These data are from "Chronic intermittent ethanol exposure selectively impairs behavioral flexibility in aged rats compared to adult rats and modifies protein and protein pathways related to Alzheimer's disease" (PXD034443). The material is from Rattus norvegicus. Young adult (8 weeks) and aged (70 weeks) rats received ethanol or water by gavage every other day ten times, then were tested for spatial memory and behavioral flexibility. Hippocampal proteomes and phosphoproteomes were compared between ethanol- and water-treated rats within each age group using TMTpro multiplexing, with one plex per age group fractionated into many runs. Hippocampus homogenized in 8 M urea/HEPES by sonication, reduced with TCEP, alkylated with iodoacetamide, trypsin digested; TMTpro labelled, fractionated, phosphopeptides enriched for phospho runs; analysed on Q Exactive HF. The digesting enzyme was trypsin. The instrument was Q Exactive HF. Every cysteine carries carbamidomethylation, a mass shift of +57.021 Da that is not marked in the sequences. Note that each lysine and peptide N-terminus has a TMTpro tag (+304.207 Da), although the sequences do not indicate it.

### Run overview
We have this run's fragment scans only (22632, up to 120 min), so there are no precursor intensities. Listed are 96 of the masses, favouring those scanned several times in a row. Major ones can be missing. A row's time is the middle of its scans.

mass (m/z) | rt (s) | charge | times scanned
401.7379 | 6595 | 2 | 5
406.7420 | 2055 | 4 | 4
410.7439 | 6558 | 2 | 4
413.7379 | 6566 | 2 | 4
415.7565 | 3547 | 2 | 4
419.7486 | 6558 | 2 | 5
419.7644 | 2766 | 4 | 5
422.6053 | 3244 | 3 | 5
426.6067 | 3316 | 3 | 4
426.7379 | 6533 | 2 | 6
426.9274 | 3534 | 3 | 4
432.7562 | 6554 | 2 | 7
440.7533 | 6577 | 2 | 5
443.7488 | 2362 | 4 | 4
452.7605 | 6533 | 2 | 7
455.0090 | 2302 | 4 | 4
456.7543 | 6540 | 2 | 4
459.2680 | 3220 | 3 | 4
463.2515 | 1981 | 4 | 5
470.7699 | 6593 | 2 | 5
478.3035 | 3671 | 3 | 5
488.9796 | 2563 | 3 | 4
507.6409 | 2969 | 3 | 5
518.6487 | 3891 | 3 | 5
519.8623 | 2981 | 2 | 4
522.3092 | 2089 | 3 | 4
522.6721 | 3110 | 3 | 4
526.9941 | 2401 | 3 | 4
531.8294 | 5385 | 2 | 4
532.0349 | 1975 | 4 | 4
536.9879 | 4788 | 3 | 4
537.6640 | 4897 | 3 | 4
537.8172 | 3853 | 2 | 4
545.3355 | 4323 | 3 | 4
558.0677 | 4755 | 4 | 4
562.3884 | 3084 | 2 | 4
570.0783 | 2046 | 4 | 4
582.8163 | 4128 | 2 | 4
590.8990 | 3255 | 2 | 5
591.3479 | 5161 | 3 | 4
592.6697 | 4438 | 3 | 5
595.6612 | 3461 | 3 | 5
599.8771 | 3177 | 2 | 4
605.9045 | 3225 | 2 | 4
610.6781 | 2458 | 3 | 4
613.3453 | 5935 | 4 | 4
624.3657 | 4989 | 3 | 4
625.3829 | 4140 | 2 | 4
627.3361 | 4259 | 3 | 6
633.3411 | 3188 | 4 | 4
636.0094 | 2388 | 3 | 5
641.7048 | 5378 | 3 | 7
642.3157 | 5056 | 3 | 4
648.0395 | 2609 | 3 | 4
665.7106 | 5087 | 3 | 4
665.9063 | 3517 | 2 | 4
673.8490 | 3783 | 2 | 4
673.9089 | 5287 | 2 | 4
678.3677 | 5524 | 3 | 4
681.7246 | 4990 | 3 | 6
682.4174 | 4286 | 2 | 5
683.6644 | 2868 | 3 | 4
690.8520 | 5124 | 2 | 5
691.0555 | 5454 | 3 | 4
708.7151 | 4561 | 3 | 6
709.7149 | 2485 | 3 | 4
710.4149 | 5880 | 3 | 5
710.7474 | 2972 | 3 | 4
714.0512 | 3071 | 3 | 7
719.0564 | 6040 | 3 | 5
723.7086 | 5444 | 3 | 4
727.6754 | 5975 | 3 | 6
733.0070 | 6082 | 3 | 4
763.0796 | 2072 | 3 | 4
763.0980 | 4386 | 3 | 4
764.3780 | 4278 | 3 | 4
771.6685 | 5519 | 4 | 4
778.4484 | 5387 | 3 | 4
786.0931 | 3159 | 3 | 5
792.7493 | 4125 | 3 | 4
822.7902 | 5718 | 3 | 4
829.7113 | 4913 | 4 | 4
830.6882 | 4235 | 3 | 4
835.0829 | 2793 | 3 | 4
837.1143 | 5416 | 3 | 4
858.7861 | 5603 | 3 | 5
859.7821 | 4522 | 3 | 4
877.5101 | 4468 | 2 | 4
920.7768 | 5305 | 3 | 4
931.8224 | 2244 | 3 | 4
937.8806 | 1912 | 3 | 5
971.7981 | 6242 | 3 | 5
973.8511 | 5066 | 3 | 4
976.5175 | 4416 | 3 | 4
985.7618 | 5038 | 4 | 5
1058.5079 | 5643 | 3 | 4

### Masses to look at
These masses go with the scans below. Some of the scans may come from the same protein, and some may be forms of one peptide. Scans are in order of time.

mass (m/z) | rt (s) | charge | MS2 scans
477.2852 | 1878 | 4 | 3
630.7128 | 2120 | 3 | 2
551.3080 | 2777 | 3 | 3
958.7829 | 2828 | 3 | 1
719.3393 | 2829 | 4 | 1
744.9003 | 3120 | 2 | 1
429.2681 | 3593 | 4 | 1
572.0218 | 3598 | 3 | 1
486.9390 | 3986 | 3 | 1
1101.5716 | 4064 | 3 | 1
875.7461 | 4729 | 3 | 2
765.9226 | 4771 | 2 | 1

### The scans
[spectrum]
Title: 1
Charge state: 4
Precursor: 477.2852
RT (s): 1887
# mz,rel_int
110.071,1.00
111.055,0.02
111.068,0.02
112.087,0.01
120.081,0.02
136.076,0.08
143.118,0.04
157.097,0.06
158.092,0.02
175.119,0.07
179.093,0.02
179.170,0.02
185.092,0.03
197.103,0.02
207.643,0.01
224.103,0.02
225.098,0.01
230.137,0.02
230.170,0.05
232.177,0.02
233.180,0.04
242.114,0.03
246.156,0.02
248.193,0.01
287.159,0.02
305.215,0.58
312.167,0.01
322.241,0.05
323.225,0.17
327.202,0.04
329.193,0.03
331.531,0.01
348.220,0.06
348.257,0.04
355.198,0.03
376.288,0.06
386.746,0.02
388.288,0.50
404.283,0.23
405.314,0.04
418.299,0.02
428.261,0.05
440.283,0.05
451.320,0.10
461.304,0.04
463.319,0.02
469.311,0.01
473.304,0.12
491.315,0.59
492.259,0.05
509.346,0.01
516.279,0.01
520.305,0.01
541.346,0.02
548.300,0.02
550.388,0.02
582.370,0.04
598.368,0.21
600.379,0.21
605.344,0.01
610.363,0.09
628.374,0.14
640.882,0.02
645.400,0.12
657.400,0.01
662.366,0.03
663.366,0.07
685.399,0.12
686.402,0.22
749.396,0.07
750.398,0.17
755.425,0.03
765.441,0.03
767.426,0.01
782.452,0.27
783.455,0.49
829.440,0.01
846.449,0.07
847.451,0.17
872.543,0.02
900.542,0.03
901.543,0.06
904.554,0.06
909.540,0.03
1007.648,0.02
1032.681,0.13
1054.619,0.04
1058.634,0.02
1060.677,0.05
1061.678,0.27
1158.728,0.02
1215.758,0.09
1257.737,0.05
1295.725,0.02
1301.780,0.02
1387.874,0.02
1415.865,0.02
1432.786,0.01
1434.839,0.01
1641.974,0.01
Fragment ions:
ion	m/z
H immonium	110.071
R-NH3 immonium	112.087
y1-NH3	158.092
y1	175.119
internal PSG-H2O	224.103
internal PSG	242.114
y2	246.156
whole tag	305.215
y3-CH4SO	329.193
internal PSGL	355.198
a1	376.288
b1	404.283
y4-CH4SO	428.261
a2	463.319
b2-H2O	473.304
b2	491.315
y4	492.259
y5-CH4SO	541.346
y6-CH4SO	598.368
a3	600.379
y5	605.344
b3-H2O	610.363
b3	628.374
internal SHK	657.400
y6	662.366
y7-CH4SO	685.399
y7	749.396
y8-CH4SO	782.452
y8	846.449
a4	1032.681
b4	1060.677
b7	1301.780
Shortlist:
1. VSHKPSGLVM(+15.99)AR | 99%
Source protein: Dual specificity mitogen-activated protein kinase kinase 1 (Map2k1, Q01986)

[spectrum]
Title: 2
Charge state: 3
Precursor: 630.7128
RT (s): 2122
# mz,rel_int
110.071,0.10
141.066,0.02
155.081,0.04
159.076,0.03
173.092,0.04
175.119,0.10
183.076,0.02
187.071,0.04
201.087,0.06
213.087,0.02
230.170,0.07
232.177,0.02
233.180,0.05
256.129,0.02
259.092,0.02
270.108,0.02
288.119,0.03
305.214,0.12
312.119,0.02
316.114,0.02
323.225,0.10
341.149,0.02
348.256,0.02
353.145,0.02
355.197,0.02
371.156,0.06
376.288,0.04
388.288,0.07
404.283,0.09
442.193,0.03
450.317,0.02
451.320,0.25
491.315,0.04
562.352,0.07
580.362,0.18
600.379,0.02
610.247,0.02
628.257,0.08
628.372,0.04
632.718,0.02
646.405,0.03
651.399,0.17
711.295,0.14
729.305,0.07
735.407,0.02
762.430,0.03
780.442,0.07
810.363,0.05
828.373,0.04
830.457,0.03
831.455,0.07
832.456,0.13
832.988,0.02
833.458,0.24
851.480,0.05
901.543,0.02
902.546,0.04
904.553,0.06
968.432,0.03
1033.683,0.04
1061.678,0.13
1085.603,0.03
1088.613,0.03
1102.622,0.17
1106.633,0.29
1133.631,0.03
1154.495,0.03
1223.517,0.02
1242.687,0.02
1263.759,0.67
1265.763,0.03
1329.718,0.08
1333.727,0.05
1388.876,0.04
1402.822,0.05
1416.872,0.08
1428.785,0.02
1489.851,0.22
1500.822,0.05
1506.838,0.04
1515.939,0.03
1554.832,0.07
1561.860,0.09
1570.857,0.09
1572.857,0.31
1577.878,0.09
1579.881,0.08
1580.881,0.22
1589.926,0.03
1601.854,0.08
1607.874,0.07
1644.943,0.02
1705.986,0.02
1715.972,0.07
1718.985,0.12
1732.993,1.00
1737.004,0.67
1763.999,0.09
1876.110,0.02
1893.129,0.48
Against scan 1, this peptide measures about 16.00 Da lighter. The peaks in common include that scan's b1, b2, b3 and y1. Shifted by that mass: that scan's y8 to 830.457.
Fragment ions:
ion	m/z
H immonium	110.071
y1	175.119
whole tag	305.214
a1	376.288
b1	404.283
b2	491.315
a3	600.379
b3	628.372
b7 2+	651.399
y11-NH3 2+	735.407
y8	830.457
Shortlist:
1. VSHKPSGLVMAR | 90%
Source protein: Dual specificity mitogen-activated protein kinase kinase 1 (Map2k1, Q01986)

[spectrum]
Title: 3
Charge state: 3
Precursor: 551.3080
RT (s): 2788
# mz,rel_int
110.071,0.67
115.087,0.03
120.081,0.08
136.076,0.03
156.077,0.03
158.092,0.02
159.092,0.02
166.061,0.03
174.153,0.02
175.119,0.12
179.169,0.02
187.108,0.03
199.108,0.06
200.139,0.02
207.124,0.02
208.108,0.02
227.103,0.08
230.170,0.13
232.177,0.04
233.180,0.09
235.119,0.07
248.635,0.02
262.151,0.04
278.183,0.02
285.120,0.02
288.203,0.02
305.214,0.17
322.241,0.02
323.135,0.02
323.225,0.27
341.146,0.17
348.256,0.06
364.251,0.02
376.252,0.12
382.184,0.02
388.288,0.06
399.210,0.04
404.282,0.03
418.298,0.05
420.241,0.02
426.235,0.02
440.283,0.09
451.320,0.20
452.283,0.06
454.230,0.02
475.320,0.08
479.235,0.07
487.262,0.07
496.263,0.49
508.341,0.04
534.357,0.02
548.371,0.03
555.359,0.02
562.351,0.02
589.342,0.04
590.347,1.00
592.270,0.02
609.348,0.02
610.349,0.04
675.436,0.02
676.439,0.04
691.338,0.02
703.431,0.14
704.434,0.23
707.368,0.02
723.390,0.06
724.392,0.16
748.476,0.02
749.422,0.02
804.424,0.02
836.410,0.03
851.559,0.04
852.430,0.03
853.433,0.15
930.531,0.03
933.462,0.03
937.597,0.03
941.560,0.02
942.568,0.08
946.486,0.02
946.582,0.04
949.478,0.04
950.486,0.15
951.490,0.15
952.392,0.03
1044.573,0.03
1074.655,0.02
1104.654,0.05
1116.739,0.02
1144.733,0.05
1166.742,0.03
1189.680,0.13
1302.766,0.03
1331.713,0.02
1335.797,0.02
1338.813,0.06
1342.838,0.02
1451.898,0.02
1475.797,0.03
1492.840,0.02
Fragment ions:
ion	m/z
H immonium	110.071
y1-NH3	158.092
y1	175.119
internal PE-CO	199.108
internal PH-CO	207.124
internal PE	227.103
internal PH	235.119
y4 2+	248.635
y2	262.151
whole tag	305.214
internal PEN-H2O	323.135
internal PEN	341.146
a1	348.256
b1	376.252
y3-NH3	382.184
y3	399.210
internal IPEN	454.230
b2	475.320
y4-NH3	479.235
y4	496.263
a3	562.351
b3	590.347
y5	609.348
a4	675.436
b4	703.431
y6	723.390
y7	852.430
y8	949.478
Shortlist:
1. AVDIPENIPHSR | 99%
Source protein: sn-1-specific diacylglycerol lipase ABHD11 (Abhd11, A0A8I6AS56)

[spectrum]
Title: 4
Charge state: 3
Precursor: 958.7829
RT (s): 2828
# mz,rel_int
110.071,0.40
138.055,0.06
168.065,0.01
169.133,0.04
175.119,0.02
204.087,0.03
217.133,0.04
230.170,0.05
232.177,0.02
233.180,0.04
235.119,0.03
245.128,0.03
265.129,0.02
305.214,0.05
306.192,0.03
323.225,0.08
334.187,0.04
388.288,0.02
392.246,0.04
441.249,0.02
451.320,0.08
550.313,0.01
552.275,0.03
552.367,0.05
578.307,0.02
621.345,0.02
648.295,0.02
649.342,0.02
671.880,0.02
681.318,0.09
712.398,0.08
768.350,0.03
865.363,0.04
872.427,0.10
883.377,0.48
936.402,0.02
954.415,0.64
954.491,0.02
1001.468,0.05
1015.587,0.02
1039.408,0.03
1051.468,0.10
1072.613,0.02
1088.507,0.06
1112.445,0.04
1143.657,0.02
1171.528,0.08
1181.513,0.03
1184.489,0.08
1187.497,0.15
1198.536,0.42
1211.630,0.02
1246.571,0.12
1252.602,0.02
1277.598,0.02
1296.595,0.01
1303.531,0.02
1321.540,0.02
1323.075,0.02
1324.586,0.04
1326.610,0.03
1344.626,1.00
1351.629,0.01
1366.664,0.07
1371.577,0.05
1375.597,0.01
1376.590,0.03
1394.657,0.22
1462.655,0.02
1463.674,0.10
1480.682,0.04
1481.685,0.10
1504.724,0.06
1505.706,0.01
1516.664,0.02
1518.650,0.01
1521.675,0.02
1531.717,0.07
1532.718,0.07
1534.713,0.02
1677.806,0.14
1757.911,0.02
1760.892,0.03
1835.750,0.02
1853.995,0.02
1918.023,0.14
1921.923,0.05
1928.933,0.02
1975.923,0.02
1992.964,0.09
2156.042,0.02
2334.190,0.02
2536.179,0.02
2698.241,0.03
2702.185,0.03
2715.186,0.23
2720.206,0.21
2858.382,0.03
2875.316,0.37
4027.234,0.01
Fragment ions:
ion	m/z
H immonium	110.071
internal PF-CO	217.133
internal HP	235.119
internal PF	245.128
whole tag	305.214
internal PVH	334.187
b1	392.246
internal PFPV	441.249
y1	451.320
b2	552.275
y2	552.367
internal PFPVH	578.307
b3	681.318
y3	712.398
b4	768.350
b5-H2O	865.363
y4	872.427
b5	883.377
b6-H2O	936.402
b6	954.415
y5	1001.468
b7	1051.468
y6	1088.507
b8	1198.536
y8	1246.571
a10	1366.664
b10	1394.657
y10	1480.682
b11	1531.717
b11 isotope	1532.718
Shortlist:
1. SCESDAPFPVHPGTSECCTK | 99%
Source protein: Vitamin D-binding protein (Gc, P04276)

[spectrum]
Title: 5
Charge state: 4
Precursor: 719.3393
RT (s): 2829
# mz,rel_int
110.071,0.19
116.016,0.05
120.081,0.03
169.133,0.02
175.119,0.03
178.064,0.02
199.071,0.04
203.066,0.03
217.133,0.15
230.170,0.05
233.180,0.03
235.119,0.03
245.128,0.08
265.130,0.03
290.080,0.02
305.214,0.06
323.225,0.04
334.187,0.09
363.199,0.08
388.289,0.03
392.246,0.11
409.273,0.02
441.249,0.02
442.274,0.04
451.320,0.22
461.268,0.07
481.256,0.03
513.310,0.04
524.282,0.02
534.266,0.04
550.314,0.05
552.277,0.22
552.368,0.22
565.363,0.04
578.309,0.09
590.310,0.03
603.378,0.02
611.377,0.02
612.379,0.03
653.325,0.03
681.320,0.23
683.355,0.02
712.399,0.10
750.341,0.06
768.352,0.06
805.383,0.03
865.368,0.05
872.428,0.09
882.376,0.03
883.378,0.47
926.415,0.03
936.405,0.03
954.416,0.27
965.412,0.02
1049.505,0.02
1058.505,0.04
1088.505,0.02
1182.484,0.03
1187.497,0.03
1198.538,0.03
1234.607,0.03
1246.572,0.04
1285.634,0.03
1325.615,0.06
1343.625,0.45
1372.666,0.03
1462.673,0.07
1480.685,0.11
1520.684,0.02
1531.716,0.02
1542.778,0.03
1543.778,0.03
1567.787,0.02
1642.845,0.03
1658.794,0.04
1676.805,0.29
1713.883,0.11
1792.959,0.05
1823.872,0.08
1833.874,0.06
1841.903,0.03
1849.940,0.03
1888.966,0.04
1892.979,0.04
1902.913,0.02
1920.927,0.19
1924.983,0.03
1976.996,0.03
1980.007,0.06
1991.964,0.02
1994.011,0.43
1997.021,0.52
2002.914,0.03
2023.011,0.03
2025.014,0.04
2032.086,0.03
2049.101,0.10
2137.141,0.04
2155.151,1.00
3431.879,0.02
Same neutral mass as scan 4, in a different charge state and at about the same time. Shared peaks include that scan's b11, y1, y2, y3, y4, y6, y8 and y10.
Fragment ions:
ion	m/z
H immonium	110.071
F immonium	120.081
internal SD	203.066
internal PF-CO	217.133
internal HP	235.119
internal PF	245.128
internal CE	290.080
whole tag	305.214
internal PVH	334.187
b1	392.246
internal PFPV	441.249
y1	451.320
internal FPVH	481.256
a2	524.282
b2-H2O	534.266
b2	552.277
y2	552.368
internal PFPVH	578.309
a3	653.325
b3	681.320
y3	712.399
b4-H2O	750.341
b4	768.352
b5-H2O	865.368
y4	872.428
b5	883.378
a6	926.415
b6-H2O	936.405
b6	954.416
y6	1088.505
b8	1198.538
y8	1246.572
y9-H2O	1325.615
y9	1343.625
y10-H2O	1462.673
y10	1480.685
b11	1531.716
y12-H2O	1658.794
y12	1676.805
y13	1823.872
y14-H2O	1902.913
y14	1920.927
y15	1991.964
b16	2002.914
Shortlist:
1. SCESDAPFPVHPGTSECCTK | 99%
Source protein: Vitamin D-binding protein (Gc, P04276)

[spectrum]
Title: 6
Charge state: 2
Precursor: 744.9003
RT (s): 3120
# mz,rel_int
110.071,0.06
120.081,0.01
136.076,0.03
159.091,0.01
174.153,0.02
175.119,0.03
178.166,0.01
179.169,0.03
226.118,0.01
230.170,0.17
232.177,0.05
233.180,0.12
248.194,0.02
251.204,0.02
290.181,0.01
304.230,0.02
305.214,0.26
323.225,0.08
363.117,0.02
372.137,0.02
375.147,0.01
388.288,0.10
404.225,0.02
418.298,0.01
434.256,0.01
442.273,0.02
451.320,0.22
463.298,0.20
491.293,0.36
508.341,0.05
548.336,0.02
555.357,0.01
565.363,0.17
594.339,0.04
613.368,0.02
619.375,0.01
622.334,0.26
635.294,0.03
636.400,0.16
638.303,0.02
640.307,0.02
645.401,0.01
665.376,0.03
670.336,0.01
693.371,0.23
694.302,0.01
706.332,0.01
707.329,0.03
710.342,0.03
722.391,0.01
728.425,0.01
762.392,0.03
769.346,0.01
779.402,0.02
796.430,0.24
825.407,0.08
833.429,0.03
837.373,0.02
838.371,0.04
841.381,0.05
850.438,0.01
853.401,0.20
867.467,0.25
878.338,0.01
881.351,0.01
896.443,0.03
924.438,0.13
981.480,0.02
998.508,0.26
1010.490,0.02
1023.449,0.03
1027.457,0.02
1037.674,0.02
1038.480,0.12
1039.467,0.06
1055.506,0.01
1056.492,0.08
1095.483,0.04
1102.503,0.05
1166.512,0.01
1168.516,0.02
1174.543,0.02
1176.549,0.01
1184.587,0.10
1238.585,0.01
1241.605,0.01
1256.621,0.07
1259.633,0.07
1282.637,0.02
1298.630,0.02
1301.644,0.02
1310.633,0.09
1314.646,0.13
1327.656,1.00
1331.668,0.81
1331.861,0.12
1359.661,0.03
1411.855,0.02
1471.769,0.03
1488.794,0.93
Fragment ions:
ion	m/z
W immonium	159.091
whole tag	305.214
internal MAC	363.117
y1	451.320
a1	463.298
b1	491.293
y2-NH3	548.336
y2	565.363
a2	594.339
y3-NH3	619.375
b2	622.334
y3	636.400
a3	665.376
b3	693.371
y4-NH3	779.402
y4	796.430
a4	825.407
y5-NH3	850.438
b4	853.401
y5	867.467
a5	896.443
b5	924.438
y6-NH3	981.480
y6	998.508
a6	1010.490
b6	1038.480
parent	1488.794
Shortlist:
1. WMACANK | 99%
Source protein: Voltage-dependent calcium channel subunit alpha-2/delta-3 (Cacna2d3, Q8CFG5)

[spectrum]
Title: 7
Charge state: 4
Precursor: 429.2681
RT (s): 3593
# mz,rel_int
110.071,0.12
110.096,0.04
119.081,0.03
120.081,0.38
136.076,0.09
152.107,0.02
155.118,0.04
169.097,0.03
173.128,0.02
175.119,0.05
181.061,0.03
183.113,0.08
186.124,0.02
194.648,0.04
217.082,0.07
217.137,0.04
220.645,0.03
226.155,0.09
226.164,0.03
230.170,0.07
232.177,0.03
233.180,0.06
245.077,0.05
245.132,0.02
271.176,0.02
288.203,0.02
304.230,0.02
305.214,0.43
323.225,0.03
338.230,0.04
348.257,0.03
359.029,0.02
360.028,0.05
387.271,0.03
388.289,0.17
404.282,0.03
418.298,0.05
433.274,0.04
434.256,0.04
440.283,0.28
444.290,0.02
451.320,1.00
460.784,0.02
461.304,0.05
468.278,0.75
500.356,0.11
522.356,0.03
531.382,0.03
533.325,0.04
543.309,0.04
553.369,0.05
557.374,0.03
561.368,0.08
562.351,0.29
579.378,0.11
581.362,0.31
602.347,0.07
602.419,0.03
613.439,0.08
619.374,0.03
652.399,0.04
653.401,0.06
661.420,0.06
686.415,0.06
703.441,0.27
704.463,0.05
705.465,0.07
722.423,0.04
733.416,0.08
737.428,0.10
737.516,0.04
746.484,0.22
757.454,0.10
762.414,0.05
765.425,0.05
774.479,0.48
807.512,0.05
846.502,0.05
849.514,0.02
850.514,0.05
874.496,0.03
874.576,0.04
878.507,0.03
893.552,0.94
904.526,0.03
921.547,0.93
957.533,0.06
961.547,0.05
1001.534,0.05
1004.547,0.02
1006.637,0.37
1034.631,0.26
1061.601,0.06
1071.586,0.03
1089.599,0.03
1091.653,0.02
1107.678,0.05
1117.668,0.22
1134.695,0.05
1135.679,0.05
Fragment ions:
ion	m/z
F immonium	120.081
y1 2+	226.164
whole tag	305.214
y1	451.320
b2-NH3	557.374
y2-H2O	561.368
y2-NH3	562.351
y2	579.378
b3-NH3	686.415
b3	703.441
a4	746.484
b4-NH3	757.454
b4	774.479
a5	893.552
b5-NH3	904.526
b5	921.547
a6	1006.637
b6	1034.631
a7	1107.678
b7-H2O	1117.668
b7	1135.679
Shortlist:
1. RLEAFLTQK | 99%
Source protein: Dual specificity mitogen-activated protein kinase kinase 1 (Map2k1, Q01986) (or a close relative)

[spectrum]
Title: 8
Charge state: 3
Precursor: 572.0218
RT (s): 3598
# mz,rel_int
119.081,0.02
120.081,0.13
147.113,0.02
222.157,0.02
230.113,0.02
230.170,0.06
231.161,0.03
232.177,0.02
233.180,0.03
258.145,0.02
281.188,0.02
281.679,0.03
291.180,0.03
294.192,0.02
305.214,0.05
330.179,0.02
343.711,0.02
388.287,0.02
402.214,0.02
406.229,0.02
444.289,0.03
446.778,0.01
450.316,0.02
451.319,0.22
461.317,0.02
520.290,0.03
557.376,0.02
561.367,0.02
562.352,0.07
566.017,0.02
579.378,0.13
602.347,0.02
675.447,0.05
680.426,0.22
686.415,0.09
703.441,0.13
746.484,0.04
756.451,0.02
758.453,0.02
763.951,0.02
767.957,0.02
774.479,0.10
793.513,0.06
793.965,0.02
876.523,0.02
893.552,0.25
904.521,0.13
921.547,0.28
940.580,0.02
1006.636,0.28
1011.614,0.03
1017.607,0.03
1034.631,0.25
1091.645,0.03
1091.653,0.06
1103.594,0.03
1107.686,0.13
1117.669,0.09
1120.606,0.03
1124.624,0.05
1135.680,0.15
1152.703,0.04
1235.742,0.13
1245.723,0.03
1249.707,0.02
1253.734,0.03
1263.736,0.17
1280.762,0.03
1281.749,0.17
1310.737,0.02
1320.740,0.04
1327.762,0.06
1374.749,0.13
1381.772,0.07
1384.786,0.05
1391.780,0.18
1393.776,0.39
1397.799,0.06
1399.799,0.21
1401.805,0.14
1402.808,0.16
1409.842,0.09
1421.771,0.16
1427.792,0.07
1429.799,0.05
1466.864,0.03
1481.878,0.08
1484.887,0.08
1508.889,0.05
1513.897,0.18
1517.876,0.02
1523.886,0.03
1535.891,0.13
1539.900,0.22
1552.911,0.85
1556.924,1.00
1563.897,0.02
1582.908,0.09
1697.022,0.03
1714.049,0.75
Same neutral mass as scan 7, at another charge and at about the same time. Shared peaks include that scan's b3, b4, b5, b6, b7, y1 and y2.
Fragment ions:
ion	m/z
F immonium	120.081
b1 2+	231.161
y2-NH3 2+	281.679
whole tag	305.214
b3-NH3 2+	343.711
y1	451.319
b1	461.317
b2-NH3	557.376
y2-H2O	561.367
y2-NH3	562.352
parent-H2O 3+	566.017
y2	579.378
a3	675.447
y3	680.426
b3-NH3	686.415
b3	703.441
a4	746.484
b4	774.479
y4	793.513
a5	893.552
b5-NH3	904.521
b5	921.547
y5	940.580
a6	1006.636
y6	1011.614
b6-NH3	1017.607
b6	1034.631
a7	1107.686
b7-H2O	1117.669
b7	1135.680
y8-H2O	1235.742
b8-H2O	1245.723
y8	1253.734
b8	1263.736
parent	1714.049
Shortlist:
1. RLEAFLTQK | 99%
Source protein: Dual specificity mitogen-activated protein kinase kinase 1 (Map2k1, Q01986) (or a close relative)

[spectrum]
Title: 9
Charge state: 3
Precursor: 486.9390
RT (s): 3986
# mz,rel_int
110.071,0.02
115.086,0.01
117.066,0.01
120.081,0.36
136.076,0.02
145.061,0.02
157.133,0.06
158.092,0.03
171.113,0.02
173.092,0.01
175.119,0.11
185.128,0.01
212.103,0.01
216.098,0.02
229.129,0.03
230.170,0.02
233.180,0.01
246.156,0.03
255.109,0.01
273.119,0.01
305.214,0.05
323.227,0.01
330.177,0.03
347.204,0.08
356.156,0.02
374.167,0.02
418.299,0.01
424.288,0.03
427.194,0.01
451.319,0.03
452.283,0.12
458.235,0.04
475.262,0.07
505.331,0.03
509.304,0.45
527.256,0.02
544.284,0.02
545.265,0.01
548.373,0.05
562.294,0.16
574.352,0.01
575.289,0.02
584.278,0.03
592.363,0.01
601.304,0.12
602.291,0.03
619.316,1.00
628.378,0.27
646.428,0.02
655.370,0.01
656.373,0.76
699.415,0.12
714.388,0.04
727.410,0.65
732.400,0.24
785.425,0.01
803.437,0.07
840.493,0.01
Fragment ions:
ion	m/z
internal GS-CO	117.066
F immonium	120.081
internal GS	145.061
internal AI-CO	157.133
y1-NH3	158.092
internal IG	171.113
internal TA	173.092
y1	175.119
internal AI	185.128
internal SQ	216.098
y2-NH3	229.129
y2	246.156
internal GSQ-H2O	255.109
internal GSQ	273.119
whole tag	305.214
y3-NH3	330.177
y3	347.204
internal GSQT	374.167
a1	424.288
b1	452.283
y4-NH3	458.235
y4	475.262
b2	509.304
y5-H2O	544.284
y5-NH3	545.265
y5	562.294
y6-H2O	601.304
y6-NH3	602.291
y6	619.316
a3	628.378
b3	656.373
a4	699.415
y7-H2O	714.388
b4	727.410
y7	732.400
y8-H2O	785.425
y8	803.437
b5	840.493
Shortlist:
1. FGFAIGSQTAR | 99%
Source protein: PEST proteolytic signal-containing nuclear protein (Pcnp, Q7TP40)

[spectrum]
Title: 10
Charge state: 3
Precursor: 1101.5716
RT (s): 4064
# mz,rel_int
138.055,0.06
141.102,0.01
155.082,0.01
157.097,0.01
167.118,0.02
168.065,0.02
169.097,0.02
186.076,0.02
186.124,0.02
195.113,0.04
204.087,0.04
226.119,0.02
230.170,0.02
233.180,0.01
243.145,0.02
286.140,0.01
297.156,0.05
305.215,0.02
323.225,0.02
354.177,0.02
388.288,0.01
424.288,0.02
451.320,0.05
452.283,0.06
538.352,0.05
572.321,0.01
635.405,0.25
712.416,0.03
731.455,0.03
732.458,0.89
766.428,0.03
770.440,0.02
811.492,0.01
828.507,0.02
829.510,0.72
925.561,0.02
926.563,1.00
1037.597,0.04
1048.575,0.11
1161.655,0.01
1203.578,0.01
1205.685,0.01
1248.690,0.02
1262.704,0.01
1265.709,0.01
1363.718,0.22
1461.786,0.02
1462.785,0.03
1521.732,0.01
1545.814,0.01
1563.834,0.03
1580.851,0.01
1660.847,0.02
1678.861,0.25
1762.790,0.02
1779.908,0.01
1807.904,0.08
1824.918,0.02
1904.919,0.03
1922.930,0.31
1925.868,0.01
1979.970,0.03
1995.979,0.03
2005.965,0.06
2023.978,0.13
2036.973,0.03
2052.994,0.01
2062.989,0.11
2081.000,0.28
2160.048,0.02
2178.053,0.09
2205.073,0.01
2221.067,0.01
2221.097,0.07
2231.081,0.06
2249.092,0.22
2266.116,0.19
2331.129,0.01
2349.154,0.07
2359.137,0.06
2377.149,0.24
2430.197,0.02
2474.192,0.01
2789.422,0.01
Fragment ions:
ion	m/z
internal PA-CO	141.102
internal GP	155.082
internal PP-CO	167.118
internal PA	169.097
internal PP	195.113
internal QP	226.119
internal PAQ	297.156
whole tag	305.215
internal GPAQ	354.177
a1	424.288
y1	451.320
b1	452.283
y2	538.352
y3	635.405
y4	732.458
y5	829.510
y6	926.563
y7-NH3	1037.597
b6	1048.575
b7	1161.655
y9-NH3	1205.685
b8	1248.690
y10-NH3	1262.704
b9	1363.718
b10	1462.785
b11-H2O	1545.814
b11	1563.834
b12-H2O	1660.847
b12	1678.861
a13	1779.908
b13	1807.904
b14-H2O	1904.919
b14	1922.930
a15	1995.979
b15-H2O	2005.965
b15	2023.978
a16	2052.994
b16-H2O	2062.989
b16	2081.000
b17-H2O	2160.048
b17	2178.053
a18	2221.097
b18-H2O	2231.081
b18	2249.092
a19	2349.154
b19-H2O	2359.137
b19	2377.149
b20	2474.192
Shortlist:
1. FPVREDLSDVTDEDTGPAQPPPPSK | 99%
Source protein: Rab-like protein 6 (Rabl6, A6JT87)

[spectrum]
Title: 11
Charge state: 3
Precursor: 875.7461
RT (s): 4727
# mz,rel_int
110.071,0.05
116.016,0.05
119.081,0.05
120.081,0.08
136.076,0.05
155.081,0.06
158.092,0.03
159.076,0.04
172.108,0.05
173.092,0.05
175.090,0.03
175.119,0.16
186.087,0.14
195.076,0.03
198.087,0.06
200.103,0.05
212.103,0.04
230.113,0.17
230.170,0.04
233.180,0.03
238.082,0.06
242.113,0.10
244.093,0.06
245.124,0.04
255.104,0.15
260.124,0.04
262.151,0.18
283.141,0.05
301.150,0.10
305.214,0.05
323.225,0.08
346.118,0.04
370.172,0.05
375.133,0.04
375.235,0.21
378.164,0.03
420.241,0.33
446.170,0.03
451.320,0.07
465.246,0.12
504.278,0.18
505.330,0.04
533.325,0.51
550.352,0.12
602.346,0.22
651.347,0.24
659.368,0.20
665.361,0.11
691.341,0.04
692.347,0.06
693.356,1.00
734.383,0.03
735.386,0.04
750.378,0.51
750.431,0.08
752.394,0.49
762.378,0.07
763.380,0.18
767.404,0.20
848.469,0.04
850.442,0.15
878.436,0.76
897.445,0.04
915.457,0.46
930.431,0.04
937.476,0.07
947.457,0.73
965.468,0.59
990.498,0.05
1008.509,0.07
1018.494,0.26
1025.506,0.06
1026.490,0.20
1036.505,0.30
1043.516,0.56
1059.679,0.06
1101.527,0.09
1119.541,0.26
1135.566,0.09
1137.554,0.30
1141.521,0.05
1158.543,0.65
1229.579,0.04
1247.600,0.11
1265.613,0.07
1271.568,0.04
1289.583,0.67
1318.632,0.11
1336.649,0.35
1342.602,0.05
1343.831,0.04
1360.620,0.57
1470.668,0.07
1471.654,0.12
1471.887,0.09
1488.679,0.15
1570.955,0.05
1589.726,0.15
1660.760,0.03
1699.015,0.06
Fragment ions:
ion	m/z
F immonium	120.081
Y immonium	136.076
internal AT-H2O	155.081
y1-NH3	158.092
internal SA	159.076
internal QA-CO	172.108
internal AT	173.092
y1	175.119
internal GQ	186.087
internal QA	200.103
internal TQ-H2O	212.103
internal TQ	230.113
internal SAT-H2O	242.113
internal DQ	244.093
y2-NH3	245.124
internal SAT	260.124
y2	262.151
internal ATQ-H2O	283.141
internal ATQ	301.150
whole tag	305.214
internal CGQ	346.118
internal MDQ	375.133
y3	375.235
internal TFE	378.164
b1	420.241
internal QAMD	446.170
y4	504.278
a2	505.330
b2	533.325
y5	651.347
a3	665.361
b3	693.356
y6-H2O	734.383
b4	750.378
y6	752.394
a5	850.442
b5	878.436
y7-H2O	897.445
y7	915.457
a6	937.476
b6-H2O	947.457
b6	965.468
a7	1008.509
b7-H2O	1018.494
y8-H2O	1025.506
y8-NH3	1026.490
b7	1036.505
y8	1043.516
b8-H2O	1119.541
b8	1137.554
y9-NH3	1141.521
y9	1158.543
b9-H2O	1247.600
b9	1265.613
y10-H2O	1271.568
y10	1289.583
b10-H2O	1318.632
b10	1336.649
y11-H2O	1342.602
y11	1360.620
y12-H2O	1470.668
y12-NH3	1471.654
y12	1488.679
y13	1589.726
y14	1660.760
Shortlist:
1. DLCGQSATQAMDQYTFELSR | 99%
Source protein: Vitamin D-binding protein (Gc, P04276)

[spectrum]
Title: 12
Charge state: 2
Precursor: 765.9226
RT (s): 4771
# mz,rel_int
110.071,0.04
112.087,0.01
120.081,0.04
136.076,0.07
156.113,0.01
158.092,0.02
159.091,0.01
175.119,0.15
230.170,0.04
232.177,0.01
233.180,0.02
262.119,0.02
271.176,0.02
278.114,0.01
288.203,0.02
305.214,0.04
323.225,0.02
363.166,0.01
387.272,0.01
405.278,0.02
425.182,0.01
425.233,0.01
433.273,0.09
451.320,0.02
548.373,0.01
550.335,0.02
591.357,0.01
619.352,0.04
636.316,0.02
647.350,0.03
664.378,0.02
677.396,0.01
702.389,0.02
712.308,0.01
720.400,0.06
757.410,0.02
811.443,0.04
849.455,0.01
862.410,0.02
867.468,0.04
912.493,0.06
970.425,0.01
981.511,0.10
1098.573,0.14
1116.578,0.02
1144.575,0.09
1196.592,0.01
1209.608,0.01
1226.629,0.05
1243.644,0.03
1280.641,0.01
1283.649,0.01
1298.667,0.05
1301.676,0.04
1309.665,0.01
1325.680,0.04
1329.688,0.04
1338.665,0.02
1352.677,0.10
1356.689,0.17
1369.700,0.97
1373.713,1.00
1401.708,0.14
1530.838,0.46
Fragment ions:
ion	m/z
R-NH3 immonium	112.087
F immonium	120.081
Y immonium	136.076
y1-NH3	158.092
W immonium	159.091
y1	175.119
y2-NH3	271.176
y2	288.203
whole tag	305.214
internal TFN	363.166
y3	387.272
a1	405.278
internal FNY	425.182
b1	433.273
y4	550.335
a2	591.357
b2	619.352
y5-NH3	647.350
y5	664.378
b3-H2O	702.389
b3	720.400
parent-NH3 2+	757.410
y6	811.443
b4-H2O	849.455
b4	867.468
y7	912.493
b5	981.511
y8	1098.573
a6	1116.578
b6	1144.575
b7	1243.644
parent	1530.838
Shortlist:
1. QWTFNYVLR | 99%
Source protein: Rab-like protein 6 (Rabl6, A6JT87)

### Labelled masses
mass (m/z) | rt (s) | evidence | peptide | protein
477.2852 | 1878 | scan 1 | VSHKPSGLVM(+15.99)AR | Map2k1
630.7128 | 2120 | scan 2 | VSHKPSGLVMAR | Map2k1
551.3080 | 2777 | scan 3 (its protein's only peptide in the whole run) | AVDIPENIPHSR | Abhd11 (rests on one peptide)
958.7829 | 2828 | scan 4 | SCESDAPFPVHPGTSECCTK | Gc
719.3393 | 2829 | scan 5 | SCESDAPFPVHPGTSECCTK | Gc
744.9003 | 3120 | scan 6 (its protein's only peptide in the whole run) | WMACANK | Cacna2d3 (rests on one peptide)
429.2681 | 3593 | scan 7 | RLEAFLTQK | Map2k1 (or a close relative)
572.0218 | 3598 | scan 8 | RLEAFLTQK | Map2k1 (or a close relative)
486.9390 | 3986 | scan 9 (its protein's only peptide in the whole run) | FGFAIGSQTAR | Pcnp (rests on one peptide)
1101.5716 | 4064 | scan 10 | FPVREDLSDVTDEDTGPAQPPPPSK | Rabl6
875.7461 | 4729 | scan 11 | DLCGQSATQAMDQYTFELSR | Gc
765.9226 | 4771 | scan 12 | QWTFNYVLR | Rabl6

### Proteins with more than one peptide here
- Scans 1, 2, 7 and 8: 2 peptides of Dual specificity mitogen-activated protein kinase kinase 1 (Map2k1, Q01986). These scans cover residues 49-57 and 85-96 of its 393 residues. 1 of the peptides could also come from a close relative.
- Scans 4, 5 and 11: 2 peptides of Vitamin D-binding protein (Gc, P04276). These scans cover residues 95-114 and 333-352 of its 476 residues.
- Scans 10 and 12: 2 peptides of Rab-like protein 6 (Rabl6, A6JT87). These scans cover residues 152-160 and 592-616 of its 731 residues.